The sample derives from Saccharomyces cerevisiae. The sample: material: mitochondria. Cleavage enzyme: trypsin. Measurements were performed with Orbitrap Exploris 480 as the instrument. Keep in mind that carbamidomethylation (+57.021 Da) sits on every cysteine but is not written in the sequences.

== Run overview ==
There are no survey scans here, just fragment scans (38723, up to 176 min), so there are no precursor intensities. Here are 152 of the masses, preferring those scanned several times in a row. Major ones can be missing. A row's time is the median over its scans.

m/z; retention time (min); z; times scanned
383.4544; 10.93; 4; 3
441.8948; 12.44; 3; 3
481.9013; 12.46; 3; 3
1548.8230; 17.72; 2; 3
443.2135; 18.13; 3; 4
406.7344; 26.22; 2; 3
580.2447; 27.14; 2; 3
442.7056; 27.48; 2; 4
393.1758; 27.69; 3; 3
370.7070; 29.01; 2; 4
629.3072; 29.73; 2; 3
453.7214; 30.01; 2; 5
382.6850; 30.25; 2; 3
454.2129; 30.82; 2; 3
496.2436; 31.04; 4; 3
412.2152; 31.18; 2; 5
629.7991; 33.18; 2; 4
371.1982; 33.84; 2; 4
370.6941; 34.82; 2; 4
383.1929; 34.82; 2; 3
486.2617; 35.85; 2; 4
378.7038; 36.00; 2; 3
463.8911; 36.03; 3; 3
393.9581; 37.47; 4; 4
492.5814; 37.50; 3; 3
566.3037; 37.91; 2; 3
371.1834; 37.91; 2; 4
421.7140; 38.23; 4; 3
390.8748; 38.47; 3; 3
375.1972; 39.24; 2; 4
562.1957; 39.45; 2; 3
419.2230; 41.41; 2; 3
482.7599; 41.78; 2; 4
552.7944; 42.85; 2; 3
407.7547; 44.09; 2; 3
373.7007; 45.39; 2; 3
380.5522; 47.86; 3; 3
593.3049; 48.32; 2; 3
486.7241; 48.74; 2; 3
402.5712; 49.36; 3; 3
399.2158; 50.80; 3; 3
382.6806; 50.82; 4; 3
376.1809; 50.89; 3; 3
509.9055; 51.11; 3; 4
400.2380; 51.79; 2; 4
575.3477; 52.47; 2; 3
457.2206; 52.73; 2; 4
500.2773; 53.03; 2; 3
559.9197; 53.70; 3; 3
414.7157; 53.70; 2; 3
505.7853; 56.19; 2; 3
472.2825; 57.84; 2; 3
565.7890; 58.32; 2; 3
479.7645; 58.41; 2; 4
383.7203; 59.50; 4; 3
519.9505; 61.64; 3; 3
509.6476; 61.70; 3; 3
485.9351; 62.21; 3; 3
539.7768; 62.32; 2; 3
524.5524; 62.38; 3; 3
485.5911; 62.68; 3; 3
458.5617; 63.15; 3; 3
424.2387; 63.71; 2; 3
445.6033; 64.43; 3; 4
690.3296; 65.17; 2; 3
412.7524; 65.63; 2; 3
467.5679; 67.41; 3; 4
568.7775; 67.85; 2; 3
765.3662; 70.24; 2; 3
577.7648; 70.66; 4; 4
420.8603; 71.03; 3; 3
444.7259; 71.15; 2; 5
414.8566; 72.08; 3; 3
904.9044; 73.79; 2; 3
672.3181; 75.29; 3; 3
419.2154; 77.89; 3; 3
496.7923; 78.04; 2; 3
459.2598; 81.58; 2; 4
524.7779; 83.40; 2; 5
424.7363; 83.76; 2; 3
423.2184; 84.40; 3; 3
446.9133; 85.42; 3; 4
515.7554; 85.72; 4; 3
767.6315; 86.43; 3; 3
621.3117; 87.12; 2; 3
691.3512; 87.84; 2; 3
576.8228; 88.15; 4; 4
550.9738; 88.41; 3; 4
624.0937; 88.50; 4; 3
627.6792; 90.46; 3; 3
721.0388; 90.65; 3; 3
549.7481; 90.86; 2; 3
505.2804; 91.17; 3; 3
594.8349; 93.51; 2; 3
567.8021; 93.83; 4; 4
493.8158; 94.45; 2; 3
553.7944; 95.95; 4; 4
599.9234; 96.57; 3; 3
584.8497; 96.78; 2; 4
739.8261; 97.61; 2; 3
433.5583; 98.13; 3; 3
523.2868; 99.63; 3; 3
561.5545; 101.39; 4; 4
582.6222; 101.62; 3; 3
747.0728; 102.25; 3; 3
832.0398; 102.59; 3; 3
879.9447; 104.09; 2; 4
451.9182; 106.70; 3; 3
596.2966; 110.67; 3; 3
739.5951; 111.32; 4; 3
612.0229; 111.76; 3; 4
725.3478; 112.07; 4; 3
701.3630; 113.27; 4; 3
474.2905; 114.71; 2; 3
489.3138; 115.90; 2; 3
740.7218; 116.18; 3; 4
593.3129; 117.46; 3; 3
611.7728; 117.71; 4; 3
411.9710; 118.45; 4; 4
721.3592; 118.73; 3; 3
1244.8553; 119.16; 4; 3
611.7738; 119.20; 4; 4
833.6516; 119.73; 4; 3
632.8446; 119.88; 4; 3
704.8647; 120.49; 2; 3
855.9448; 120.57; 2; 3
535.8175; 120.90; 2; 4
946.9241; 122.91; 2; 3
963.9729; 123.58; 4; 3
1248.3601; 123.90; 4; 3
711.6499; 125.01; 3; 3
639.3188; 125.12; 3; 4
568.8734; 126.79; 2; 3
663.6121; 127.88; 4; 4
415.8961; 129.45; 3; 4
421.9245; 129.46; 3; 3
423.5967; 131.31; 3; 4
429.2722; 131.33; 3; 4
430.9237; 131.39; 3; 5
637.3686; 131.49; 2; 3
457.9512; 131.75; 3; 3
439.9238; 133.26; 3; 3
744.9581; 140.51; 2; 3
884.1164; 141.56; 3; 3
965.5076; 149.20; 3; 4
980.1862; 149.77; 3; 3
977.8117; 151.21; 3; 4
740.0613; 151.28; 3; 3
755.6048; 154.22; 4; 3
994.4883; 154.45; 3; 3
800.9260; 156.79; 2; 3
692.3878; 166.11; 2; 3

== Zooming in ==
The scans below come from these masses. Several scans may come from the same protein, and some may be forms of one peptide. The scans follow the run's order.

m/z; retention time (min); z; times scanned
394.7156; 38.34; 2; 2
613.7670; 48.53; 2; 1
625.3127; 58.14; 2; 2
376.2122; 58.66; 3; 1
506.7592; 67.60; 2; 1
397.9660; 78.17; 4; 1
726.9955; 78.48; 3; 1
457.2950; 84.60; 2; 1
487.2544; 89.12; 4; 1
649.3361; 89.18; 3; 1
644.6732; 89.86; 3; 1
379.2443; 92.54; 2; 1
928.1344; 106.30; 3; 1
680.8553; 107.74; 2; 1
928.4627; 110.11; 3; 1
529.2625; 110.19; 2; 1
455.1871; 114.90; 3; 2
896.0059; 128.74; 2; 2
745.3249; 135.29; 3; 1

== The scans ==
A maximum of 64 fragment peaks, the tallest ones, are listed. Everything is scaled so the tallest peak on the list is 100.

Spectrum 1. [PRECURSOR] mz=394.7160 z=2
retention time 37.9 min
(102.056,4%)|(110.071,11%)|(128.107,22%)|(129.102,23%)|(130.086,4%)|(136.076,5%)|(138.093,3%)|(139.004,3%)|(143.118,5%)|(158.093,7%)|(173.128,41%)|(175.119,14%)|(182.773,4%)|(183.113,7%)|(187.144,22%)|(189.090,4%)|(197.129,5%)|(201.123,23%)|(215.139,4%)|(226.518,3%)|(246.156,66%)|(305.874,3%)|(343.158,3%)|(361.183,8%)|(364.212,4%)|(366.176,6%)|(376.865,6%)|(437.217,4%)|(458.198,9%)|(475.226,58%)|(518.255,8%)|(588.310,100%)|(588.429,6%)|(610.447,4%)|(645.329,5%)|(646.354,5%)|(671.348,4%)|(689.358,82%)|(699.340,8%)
Top hit: VTINGER - 99%
From: Uncharacterized oxidoreductase AIM33 (AIM33, Q04516)
Fragment assignments:
Imm-E: 102.056
y1-NH3: 158.093
a2: 173.128
y1: 175.119
b2-H2O: 183.113
int TI-CO: 187.144
int TI-H2O: 197.129
b2: 201.123
int TI: 215.139
y3: 361.183
y4-NH3: 458.198
y4: 475.226
y5: 588.310
y6-H2O: 671.348
y6: 689.358

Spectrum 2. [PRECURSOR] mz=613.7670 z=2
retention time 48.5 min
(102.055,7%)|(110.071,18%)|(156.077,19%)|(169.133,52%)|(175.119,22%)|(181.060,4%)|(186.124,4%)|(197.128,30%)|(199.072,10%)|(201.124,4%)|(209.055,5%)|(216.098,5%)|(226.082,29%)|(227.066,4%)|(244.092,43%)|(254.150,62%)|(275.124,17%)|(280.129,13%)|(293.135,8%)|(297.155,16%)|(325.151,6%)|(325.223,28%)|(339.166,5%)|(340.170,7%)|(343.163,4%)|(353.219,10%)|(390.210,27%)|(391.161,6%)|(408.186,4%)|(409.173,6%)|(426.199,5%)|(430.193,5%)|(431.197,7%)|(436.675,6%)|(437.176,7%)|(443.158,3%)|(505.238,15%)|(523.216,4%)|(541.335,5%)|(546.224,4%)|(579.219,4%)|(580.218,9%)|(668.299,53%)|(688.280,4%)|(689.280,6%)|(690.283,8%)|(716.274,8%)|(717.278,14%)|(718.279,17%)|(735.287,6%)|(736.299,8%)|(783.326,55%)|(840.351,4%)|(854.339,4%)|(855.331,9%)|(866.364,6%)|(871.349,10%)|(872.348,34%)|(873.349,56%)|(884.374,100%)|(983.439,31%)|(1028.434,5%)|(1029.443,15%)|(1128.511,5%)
Top hit: ENVTDYDSQR - 99%
From: COX3 mRNA-specific translational activator PET494 (PET494, P07390)
Fragment assignments:
a1: 102.055
y1: 175.119
int VT: 201.124
a2: 216.098
b2-H2O: 226.082
b2-NH3: 227.066
b2: 244.092
b3-H2O: 325.151
b3: 343.163
y3: 390.210
b4-H2O: 426.199
int NVTD: 430.193
y4: 505.238
y5: 668.299
y6: 783.326
y7-H2O: 866.364
y7: 884.374
y8: 983.439

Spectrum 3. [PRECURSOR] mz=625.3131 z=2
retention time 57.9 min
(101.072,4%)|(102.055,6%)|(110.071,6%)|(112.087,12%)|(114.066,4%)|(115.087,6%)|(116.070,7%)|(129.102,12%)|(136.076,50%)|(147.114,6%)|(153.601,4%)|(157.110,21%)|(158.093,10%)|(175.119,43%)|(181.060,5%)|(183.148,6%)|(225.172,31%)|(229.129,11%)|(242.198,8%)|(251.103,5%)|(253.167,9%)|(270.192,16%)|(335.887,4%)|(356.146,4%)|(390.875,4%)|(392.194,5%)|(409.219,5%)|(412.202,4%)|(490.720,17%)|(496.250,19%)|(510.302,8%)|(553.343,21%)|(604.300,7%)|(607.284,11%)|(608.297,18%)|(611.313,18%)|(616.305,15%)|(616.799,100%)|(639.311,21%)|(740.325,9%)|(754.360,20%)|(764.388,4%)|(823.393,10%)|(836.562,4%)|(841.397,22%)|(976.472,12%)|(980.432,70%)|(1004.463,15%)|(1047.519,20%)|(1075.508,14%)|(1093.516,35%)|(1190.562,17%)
Top hit: no reliable match

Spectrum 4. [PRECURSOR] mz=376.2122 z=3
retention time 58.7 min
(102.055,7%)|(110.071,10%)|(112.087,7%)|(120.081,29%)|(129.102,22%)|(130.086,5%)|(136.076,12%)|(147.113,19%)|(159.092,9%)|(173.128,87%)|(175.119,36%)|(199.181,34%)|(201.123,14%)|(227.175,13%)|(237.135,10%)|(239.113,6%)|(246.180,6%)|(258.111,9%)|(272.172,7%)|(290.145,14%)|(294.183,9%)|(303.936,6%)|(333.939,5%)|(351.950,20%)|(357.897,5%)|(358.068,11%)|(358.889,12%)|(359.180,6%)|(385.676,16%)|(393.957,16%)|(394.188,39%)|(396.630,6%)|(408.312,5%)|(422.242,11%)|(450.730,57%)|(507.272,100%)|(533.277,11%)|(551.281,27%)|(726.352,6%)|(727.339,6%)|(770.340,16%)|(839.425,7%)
Top hit: ILLPRDEDR - 99%
From: COX3 mRNA-specific translational activator PET494 (PET494, P07390)
Fragment assignments:
Imm-E: 102.055
Imm-R-NH3: 112.087
y1: 175.119
a2: 199.181
b2: 227.175
y2: 290.145
y6-NH3²⁺: 385.676
y6²⁺: 394.188
y7²⁺: 450.730
y8²⁺: 507.272
y6-NH3: 770.340

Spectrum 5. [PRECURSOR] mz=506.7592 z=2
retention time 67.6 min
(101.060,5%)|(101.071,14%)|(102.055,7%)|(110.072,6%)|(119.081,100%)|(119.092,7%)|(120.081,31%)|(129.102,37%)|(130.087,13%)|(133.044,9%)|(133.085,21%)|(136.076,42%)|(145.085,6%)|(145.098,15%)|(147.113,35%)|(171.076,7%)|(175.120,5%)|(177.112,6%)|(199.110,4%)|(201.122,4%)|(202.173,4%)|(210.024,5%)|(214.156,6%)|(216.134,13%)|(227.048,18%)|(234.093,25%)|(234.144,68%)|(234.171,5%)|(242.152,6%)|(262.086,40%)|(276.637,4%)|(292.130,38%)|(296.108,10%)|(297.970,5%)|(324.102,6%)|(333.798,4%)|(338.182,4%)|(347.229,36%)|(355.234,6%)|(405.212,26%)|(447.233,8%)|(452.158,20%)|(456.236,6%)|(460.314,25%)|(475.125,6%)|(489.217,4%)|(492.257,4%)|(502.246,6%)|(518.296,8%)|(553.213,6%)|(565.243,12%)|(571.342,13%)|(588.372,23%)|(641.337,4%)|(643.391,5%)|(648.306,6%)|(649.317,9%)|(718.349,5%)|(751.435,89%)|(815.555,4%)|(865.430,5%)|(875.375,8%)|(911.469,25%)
Top hit: TCYQILSK - 99%
From: COX3 mRNA-specific translational activator PET494 (PET494, P07390)
Fragment assignments:
Imm-Q: 101.071
y1-H2O: 129.102
y1-NH3: 130.087
Imm-C(cam): 133.044
Imm-Y: 136.076
y1: 147.113
int LS: 201.122
int QI-CO: 214.156
y2-H2O: 216.134
a2: 234.093
y2: 234.144
int QI: 242.152
b2: 262.086
int YQ: 292.130
int CY-CO: 296.108
int CY: 324.102
y3: 347.229
int QIL: 355.234
int YQI: 405.212
y7-H2O²⁺: 447.233
int CYQ: 452.158
y7²⁺: 456.236
y4: 460.314
int YQIL: 518.296
b4: 553.213
int CYQI: 565.243
y5-NH3: 571.342
y5: 588.372
y6: 751.435
y7: 911.469

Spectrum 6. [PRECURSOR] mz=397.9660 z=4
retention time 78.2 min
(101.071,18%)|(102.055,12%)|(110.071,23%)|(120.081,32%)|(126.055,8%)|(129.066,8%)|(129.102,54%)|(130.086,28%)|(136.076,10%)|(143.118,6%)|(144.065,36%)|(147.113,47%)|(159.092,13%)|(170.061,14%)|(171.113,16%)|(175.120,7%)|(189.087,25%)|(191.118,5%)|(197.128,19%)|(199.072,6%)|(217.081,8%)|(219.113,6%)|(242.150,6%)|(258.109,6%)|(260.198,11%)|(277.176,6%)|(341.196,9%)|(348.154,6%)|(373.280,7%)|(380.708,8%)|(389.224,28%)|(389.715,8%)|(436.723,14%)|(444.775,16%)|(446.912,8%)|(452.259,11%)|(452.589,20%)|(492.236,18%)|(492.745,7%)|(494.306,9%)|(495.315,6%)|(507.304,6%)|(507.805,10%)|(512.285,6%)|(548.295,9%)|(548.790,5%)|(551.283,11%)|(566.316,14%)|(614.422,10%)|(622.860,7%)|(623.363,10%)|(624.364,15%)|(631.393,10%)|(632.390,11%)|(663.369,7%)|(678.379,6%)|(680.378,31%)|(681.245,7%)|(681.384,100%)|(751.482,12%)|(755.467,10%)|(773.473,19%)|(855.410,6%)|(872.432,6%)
Top hit: DTQLNEHHLQLLK - 99%
From: Uncharacterized protein YLR283W, mitochondrial (YLR283W, Q05867)
Fragment assignments:
Imm-Q: 101.071
Imm-E: 102.055
Imm-H: 110.071
y1-H2O: 129.102
y1-NH3: 130.086
y1: 147.113
a2: 189.087
b2-H2O: 199.072
b2: 217.081
y2: 260.198
y3: 373.280
y7²⁺: 444.775
y9²⁺: 566.316
y5: 614.422
y10²⁺: 622.860
y10²⁺+i: 623.363
y11-NH3²⁺: 678.379
y6: 751.482

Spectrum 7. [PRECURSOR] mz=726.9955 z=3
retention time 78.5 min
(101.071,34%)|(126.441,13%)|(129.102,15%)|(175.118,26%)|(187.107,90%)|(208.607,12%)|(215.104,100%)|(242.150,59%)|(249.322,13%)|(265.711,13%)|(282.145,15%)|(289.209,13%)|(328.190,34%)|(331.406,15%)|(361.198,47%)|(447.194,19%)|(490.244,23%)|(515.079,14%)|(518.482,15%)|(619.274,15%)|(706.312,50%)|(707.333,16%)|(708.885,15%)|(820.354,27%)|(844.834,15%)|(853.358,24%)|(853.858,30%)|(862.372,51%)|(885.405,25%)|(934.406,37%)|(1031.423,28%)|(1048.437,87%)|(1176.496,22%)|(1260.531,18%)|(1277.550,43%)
Top hit: DVIQPTTM[+15.9949]TQNNNSEEWR - 99%
From: COX3 mRNA-specific translational activator PET494 (PET494, P07390)
Fragment assignments:
Imm-Q: 101.071
y1: 175.118
a2: 187.107
b2: 215.104
int IQ: 242.150
b3: 328.190
y2: 361.198
int PTTM[+15.9949]: 447.194
y3: 490.244
y4: 619.274
y5: 706.312
y6: 820.354
y14-H2O²⁺: 853.358
y14-NH3²⁺: 853.858
y14²⁺: 862.372
b8-NH3: 885.405
y7: 934.406
y8-NH3: 1031.423
y8: 1048.437
y9: 1176.496
y10-NH3: 1260.531
y10: 1277.550

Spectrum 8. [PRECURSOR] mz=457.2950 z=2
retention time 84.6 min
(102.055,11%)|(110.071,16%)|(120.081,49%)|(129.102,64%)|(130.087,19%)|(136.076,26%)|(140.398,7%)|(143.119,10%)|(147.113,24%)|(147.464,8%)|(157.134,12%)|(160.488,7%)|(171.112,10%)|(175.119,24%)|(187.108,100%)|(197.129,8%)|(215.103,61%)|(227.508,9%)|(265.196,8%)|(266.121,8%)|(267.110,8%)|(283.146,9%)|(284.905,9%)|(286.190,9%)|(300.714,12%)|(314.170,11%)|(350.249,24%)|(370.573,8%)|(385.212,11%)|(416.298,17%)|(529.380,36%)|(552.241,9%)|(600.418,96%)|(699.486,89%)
Top hit: DVVALLKR - 99%
From: COX3 mRNA-specific translational activator PET494 (PET494, P07390)
Fragment assignments:
int VA-CO: 143.119
int VA: 171.112
y1: 175.119
a2: 187.108
b2: 215.103
y4²⁺: 265.196
y2-NH3: 286.190
y5²⁺: 300.714
b3: 314.170
y6²⁺: 350.249
b4: 385.212
y3: 416.298
y4: 529.380
y5: 600.418
y6: 699.486

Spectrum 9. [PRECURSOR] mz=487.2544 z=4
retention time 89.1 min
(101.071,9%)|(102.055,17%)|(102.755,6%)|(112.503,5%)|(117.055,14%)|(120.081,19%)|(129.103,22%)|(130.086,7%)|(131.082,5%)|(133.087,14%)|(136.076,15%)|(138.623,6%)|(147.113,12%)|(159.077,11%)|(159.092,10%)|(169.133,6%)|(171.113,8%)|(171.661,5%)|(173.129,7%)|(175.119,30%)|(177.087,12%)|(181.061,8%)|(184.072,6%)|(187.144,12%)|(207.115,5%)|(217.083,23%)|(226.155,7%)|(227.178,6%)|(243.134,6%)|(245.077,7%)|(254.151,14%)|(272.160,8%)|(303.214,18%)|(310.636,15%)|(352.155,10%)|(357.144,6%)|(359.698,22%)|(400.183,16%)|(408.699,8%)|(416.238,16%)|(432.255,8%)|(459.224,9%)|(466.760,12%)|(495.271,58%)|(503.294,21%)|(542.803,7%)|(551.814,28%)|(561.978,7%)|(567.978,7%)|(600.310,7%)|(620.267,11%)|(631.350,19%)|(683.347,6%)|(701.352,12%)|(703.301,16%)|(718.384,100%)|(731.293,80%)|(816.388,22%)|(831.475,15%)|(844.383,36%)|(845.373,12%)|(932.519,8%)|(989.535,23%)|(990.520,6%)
Top hit: DEDRSQILGTISQAEKR - 99%
From: COX3 mRNA-specific translational activator PET494 (PET494, P07390)
Fragment assignments:
Imm-Q: 101.071
Imm-E: 102.055
int GT-CO: 131.082
int GT: 159.077
int LG: 171.113
y1: 175.119
a2: 217.083
b2: 245.077
int LGT-H2O: 254.151
int LGT: 272.160
y2: 303.214
b6-H2O²⁺: 357.144
y6²⁺: 359.698
y7²⁺: 416.238
y3: 432.255
y8²⁺: 466.760
y9²⁺: 495.271
y4: 503.294
y10-H2O²⁺: 542.803
y10²⁺: 551.814
y15³⁺: 567.978
y5: 631.350
y6-NH3: 701.352
a6: 703.301
y6: 718.384
b6: 731.293
a7: 816.388
y7: 831.475
b7: 844.383
y8: 932.519
y9: 989.535

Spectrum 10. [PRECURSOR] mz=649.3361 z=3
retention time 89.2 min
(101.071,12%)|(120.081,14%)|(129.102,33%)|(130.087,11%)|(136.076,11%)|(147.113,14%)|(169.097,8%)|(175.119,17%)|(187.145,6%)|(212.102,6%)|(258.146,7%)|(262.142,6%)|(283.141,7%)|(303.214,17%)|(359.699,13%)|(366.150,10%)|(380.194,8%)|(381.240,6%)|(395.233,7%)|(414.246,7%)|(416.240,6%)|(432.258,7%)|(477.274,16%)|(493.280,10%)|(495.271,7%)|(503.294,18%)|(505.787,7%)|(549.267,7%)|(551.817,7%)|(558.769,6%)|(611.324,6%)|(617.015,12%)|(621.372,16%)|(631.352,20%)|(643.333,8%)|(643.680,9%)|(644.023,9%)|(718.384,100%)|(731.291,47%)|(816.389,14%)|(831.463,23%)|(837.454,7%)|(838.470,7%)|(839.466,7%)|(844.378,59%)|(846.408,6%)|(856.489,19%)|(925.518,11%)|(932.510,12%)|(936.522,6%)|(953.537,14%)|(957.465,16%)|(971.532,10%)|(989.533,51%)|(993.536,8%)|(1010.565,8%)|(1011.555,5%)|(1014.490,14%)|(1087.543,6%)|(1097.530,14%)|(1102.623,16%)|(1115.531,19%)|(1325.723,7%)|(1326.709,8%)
Same neutral mass as scan 9, in a different charge state and at about the same time. The peaks in common include that scan's y6, y6²⁺, y7, y7²⁺, y8, y9, y9²⁺ and y10²⁺.
Top hit: DEDRSQILGTISQAEKR - 99%
From: COX3 mRNA-specific translational activator PET494 (PET494, P07390)
Fragment assignments:
Imm-Q: 101.071
y1: 175.119
int EK: 258.146
y2: 303.214
y6²⁺: 359.699
b6²⁺: 366.150
y3-H2O: 414.246
y7²⁺: 416.240
y3: 432.258
y9²⁺: 495.271
y4: 503.294
b10-H2O²⁺: 549.267
y10²⁺: 551.817
y5: 631.352
prec-H2O³⁺: 643.333
y6: 718.384
b6: 731.291
a7: 816.389
y7: 831.463
b7: 844.378
y8: 932.510
b8: 957.465
y9-H2O: 971.532
y9: 989.533
b9: 1014.490
a10: 1087.543
b10-H2O: 1097.530
y10: 1102.623
b10: 1115.531

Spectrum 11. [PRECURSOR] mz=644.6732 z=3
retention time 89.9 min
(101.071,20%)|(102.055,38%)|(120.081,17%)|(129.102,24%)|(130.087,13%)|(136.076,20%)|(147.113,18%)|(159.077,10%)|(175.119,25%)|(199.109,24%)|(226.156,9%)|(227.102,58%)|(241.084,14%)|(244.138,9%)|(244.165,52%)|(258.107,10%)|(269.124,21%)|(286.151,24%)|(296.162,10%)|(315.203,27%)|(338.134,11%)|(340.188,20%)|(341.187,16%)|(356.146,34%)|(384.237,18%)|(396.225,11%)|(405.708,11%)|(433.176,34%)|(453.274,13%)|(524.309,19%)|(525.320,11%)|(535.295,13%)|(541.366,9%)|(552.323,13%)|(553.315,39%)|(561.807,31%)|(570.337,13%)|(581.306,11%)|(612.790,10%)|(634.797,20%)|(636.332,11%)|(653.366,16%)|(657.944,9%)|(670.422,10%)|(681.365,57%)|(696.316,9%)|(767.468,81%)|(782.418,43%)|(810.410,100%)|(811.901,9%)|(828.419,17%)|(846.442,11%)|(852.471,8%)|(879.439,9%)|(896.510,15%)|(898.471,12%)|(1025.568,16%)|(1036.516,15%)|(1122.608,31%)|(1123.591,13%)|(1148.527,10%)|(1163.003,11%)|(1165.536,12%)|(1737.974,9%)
Top hit: ERPGLQEPEEPEILAPK - 99%
From: Uncharacterized protein YLR283W, mitochondrial (YLR283W, Q05867)
Fragment assignments:
Imm-Q: 101.071
a1: 102.055
y1-H2O: 129.102
y1-NH3: 130.087
y1: 147.113
int EP-CO: 199.109
y2-H2O: 226.156
int EP: 227.102
y2: 244.165
int QE: 258.107
b2-NH3: 269.124
b2: 286.151
y3: 315.203
int EPE-H2O: 338.134
int PEI: 340.188
b6²⁺: 341.187
int EPE: 356.146
y7²⁺: 384.237
int PGLQ: 396.225
b7²⁺: 405.708
int PEIL: 453.274
int PEILA: 524.309
b5-H2O: 535.295
y5: 541.366
b5: 553.315
y10²⁺: 561.807
y6: 670.422
b6: 681.365
b12²⁺: 696.316
y7: 767.468
a7: 782.418
b7: 810.410
y8: 896.510
y9: 1025.568
b9: 1036.516
y10: 1122.608
b10-NH3: 1148.527
b10: 1165.536

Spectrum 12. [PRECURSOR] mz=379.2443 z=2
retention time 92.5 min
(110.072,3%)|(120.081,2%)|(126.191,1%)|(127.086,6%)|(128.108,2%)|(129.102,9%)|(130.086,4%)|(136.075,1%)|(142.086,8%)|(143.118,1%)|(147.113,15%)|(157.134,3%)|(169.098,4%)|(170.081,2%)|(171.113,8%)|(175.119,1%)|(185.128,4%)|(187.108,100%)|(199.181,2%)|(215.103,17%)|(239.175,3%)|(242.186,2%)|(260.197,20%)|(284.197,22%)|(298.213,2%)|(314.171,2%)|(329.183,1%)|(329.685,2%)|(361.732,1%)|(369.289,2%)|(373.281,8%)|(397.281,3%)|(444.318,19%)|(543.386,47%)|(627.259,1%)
Against scan 8, this peptide measures about 156.10 Da lighter. The peaks in common include scan 8's b2 and b3. Moved by the same mass: that scan's y3 to 260.197 (y2 here), y4 to 373.281 (y3 here), y5 to 444.318 (y4 here), y6 to 543.386 (y5 here).
Top hit: DVVALLK - 99%
From: COX3 mRNA-specific translational activator PET494 (PET494, P07390)
Fragment assignments:
y1-H2O: 129.102
y1-NH3: 130.086
int VA-CO: 143.118
y1: 147.113
int AL-CO: 157.134
int VA: 171.113
int AL: 185.128
a2: 187.108
b2: 215.103
y2-H2O: 242.186
y2: 260.197
int VAL: 284.197
int ALL: 298.213
b3: 314.171
y3: 373.281
int VALL: 397.281
y4: 444.318
y5: 543.386

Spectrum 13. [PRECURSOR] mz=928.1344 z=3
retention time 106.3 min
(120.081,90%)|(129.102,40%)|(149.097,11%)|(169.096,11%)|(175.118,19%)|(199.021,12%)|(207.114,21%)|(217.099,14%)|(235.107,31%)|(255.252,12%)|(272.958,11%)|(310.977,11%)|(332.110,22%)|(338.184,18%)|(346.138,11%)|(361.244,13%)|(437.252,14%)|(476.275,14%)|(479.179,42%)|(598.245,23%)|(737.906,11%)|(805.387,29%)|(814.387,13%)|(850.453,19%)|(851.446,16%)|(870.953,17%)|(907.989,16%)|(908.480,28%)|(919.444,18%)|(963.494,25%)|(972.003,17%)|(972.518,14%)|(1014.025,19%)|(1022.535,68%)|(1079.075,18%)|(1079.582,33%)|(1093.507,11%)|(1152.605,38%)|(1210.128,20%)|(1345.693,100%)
Top hit: FSEDFITQGNGLKPTTSQNQLDTIK - 90%
From: Uncharacterized protein YLR283W, mitochondrial (YLR283W, Q05867)
Fragment assignments:
Imm-F: 120.081
y1-H2O: 129.102
a2: 207.114
b2-H2O: 217.099
b2: 235.107
int SED: 332.110
b3-H2O: 346.138
y3: 361.244
y4: 476.275
b4: 479.179
y16-NH3²⁺: 870.953
y17²⁺: 907.989
y18-NH3²⁺: 963.494
y18²⁺: 972.003
y19-NH3²⁺: 1014.025
y19²⁺: 1022.535
y20²⁺: 1079.075
y20²⁺+i: 1079.582
y21²⁺: 1152.605
y22²⁺: 1210.128
y12: 1345.693

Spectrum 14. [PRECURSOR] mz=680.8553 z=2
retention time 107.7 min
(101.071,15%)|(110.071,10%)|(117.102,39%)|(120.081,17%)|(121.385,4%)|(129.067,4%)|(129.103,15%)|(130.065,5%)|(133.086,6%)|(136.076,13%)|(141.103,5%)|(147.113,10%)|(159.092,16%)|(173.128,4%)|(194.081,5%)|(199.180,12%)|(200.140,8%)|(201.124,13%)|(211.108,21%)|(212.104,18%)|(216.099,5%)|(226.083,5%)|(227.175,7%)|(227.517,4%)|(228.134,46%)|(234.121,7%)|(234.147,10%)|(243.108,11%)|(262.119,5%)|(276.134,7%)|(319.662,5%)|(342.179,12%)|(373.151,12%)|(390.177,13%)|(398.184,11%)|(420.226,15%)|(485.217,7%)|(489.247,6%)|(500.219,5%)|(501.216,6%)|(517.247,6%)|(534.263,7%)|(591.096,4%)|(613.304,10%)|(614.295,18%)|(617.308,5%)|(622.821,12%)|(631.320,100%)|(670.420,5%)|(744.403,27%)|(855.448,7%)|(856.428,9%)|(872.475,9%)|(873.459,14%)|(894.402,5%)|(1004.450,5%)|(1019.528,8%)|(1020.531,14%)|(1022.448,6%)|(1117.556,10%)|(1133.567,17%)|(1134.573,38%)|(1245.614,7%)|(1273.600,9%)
Top hit: VQNFQLPNWSK - 99%
From: COX3 mRNA-specific translational activator PET494 (PET494, P07390)
Fragment assignments:
Imm-Q: 101.071
Imm-F: 120.081
y1-H2O: 129.103
y1: 147.113
Imm-W: 159.092
a2: 200.140
b2-NH3: 211.108
int PN: 212.104
b2: 228.134
y2: 234.147
int QN: 243.108
int NF: 262.119
int FQ: 276.134
b3: 342.179
int QNF: 390.177
int PNW: 398.184
y3: 420.226
int PNWS: 485.217
b4: 489.247
y4-NH3: 517.247
y4: 534.263
y5-H2O: 613.304
y5-NH3: 614.295
b5: 617.308
y5: 631.320
y6: 744.403
y7-NH3: 855.448
y7: 872.475
y8: 1019.528
y9: 1133.567

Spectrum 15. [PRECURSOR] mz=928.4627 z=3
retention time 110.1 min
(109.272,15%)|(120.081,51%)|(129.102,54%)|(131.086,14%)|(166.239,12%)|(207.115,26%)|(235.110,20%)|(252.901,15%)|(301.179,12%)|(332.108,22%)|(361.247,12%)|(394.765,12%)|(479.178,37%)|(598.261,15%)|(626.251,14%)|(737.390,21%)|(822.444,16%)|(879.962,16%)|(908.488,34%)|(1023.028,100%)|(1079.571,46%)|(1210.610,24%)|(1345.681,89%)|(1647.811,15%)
Against scan 13, the neutral mass is about 0.98 Da heavier. The peaks in common include scan 13's b2, b4, y3 and y12. Shifted by that mass, divided by the ion's charge: scan 13's y17²⁺ to 908.488, y19²⁺ to 1023.028, y20²⁺ to 1079.571, y22²⁺ to 1210.610.
Top hit: FSEDFITQGN[+0.9840]GLKPTTSQNQLDTIK - 85%; or none of these - 15%
From: Uncharacterized protein YLR283W, mitochondrial (YLR283W, Q05867)
Fragment assignments:
Imm-F: 120.081
y1-H2O: 129.102
a2: 207.115
b2: 235.110
int SED: 332.108
y3: 361.247
b4: 479.178
b5: 626.251
y13²⁺: 737.390
y15²⁺: 822.444
y16²⁺: 879.962
y17²⁺: 908.488
y19²⁺: 1023.028
y20²⁺: 1079.571
y22²⁺: 1210.610
y12: 1345.681

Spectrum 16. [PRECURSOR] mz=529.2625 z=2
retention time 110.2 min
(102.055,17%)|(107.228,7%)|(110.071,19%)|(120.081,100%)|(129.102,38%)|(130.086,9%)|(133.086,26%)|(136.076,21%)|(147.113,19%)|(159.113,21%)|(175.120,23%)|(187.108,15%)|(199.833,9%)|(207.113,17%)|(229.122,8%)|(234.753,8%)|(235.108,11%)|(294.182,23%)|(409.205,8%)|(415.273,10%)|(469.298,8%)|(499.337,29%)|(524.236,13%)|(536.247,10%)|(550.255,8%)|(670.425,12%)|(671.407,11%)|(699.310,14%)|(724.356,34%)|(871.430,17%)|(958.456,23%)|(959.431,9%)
Top hit: VSFSIDDFK - 99%
From: Putative COX1/OXI3 intron 2 protein (AI2, P03876)
Fragment assignments:
Imm-F: 120.081
y1-H2O: 129.102
y1-NH3: 130.086
y1: 147.113
a2: 159.113
b2: 187.108
int SF-CO: 207.113
int SF: 235.108
y2: 294.182
y3: 409.205
y4: 524.236
y6: 724.356
y7: 871.430
y8: 958.456

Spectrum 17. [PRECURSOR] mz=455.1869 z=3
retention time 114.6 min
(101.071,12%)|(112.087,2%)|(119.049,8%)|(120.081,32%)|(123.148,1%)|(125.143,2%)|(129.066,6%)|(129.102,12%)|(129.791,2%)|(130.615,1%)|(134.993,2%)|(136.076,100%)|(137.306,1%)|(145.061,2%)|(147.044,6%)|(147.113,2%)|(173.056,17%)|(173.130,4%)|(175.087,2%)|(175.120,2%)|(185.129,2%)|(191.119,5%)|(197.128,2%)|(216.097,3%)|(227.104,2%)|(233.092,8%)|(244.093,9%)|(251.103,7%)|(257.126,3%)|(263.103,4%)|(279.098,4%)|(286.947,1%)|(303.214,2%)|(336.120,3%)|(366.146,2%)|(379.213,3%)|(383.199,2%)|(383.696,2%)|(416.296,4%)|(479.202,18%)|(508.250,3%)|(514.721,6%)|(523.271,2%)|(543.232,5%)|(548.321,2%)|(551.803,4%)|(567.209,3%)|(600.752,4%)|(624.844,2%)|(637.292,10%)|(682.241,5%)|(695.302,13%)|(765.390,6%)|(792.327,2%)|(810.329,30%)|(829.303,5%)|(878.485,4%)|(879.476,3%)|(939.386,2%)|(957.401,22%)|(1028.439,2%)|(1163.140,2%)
Top hit: unassigned

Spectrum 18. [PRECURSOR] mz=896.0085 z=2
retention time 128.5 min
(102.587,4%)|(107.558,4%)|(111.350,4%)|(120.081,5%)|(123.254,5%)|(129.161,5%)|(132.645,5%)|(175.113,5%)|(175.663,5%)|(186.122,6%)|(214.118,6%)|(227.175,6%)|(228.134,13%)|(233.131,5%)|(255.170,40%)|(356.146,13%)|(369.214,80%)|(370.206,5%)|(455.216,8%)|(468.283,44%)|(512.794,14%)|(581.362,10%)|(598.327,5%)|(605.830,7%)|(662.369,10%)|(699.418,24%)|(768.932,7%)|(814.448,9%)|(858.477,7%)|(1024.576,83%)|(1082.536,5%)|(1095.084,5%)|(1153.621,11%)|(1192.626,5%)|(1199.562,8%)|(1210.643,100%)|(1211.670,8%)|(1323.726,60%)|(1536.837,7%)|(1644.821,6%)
Top hit: unassigned

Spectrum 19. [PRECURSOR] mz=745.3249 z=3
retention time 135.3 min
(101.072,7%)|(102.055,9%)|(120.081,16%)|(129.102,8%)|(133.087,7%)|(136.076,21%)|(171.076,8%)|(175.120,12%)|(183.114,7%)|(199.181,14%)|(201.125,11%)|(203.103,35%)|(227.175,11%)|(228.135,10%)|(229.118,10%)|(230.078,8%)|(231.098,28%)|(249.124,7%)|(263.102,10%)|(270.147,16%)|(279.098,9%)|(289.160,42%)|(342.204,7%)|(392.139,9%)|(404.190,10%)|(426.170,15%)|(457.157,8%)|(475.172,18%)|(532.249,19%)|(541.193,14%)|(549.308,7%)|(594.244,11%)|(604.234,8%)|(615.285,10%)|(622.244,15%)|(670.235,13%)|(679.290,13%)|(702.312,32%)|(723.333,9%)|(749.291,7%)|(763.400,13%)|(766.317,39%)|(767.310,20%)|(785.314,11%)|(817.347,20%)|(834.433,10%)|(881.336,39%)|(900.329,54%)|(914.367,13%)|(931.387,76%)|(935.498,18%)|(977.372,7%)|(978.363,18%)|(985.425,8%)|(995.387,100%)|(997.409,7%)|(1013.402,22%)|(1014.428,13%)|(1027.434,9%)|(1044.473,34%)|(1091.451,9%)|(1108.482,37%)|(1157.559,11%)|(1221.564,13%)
Top hit: TEEDFYDILINDSM[+15.9949]QDNR - 99%
From: COX3 mRNA-specific translational activator PET494 (PET494, P07390)
Fragment assignments:
Imm-Q: 101.072
Imm-E: 102.055
Imm-F: 120.081
Imm-Y: 136.076
y1: 175.120
int IL-CO: 199.181
int DI-CO: 201.125
a2: 203.103
int IL: 227.175
int IN: 228.135
int DI: 229.118
int ND: 230.078
b2: 231.098
int DF: 263.102
int YD: 279.098
y2: 289.160
int DIL: 342.204
y3: 404.190
int DFY: 426.170
b4-H2O: 457.157
b4: 475.172
y4: 532.249
int DFYD: 541.193
a5: 594.244
b5-H2O: 604.234
y5-CH4SO: 615.285
b5: 622.244
y5: 679.290
y6-NH3: 749.291
y6: 766.317
b6: 785.314
y7-CH4SO: 817.347
y7: 881.336
b7: 900.329
y8-CH4SO: 931.387
y8-H2O: 977.372
y8-NH3: 978.363
a8: 985.425
y8: 995.387
b8: 1013.402
y9-CH4SO: 1044.473
y9-NH3: 1091.451
y9: 1108.482
y10-CH4SO: 1157.559
y10: 1221.564

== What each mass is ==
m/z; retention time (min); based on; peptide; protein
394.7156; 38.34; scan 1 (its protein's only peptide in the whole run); VTINGER; AIM33 (rests on one peptide)
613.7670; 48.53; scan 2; ENVTDYDSQR; PET494
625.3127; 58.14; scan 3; unassigned; -
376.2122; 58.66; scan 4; ILLPRDEDR; PET494
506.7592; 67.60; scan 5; TCYQILSK; PET494
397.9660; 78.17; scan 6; DTQLNEHHLQLLK; YLR283W
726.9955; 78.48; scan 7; DVIQPTTM[+15.9949]TQNNNSEEWR; PET494
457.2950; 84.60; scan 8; DVVALLKR; PET494
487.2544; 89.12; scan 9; DEDRSQILGTISQAEKR; PET494
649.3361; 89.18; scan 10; DEDRSQILGTISQAEKR; PET494
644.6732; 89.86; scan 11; ERPGLQEPEEPEILAPK; YLR283W
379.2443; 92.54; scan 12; DVVALLK; PET494
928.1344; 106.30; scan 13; FSEDFITQGNGLKPTTSQNQLDTIK; YLR283W
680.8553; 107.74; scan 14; VQNFQLPNWSK; PET494
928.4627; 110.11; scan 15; FSEDFITQGN[+0.9840]GLKPTTSQNQLDTIK; YLR283W
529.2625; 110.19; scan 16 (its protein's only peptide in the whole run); VSFSIDDFK; AI2 (rests on one peptide)
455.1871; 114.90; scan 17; unassigned; -
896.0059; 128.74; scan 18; unassigned; -
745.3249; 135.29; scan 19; TEEDFYDILINDSM[+15.9949]QDNR; PET494

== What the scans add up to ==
- Scans 2, 4, 5, 7, 8, 9, 10, 12, 14 and 19: 9 peptides of COX3 mRNA-specific translational activator PET494 (PET494, P07390). These scans cover residues 181-190, 207-224, 264-274, 333-350, 441-470 and 473-480 of its 489 residues.
- Scans 6, 11, 13 and 15: 3 peptides of Uncharacterized protein YLR283W, mitochondrial (YLR283W, Q05867). These scans cover residues 82-106, 174-186 and 283-299 of its 314 residues.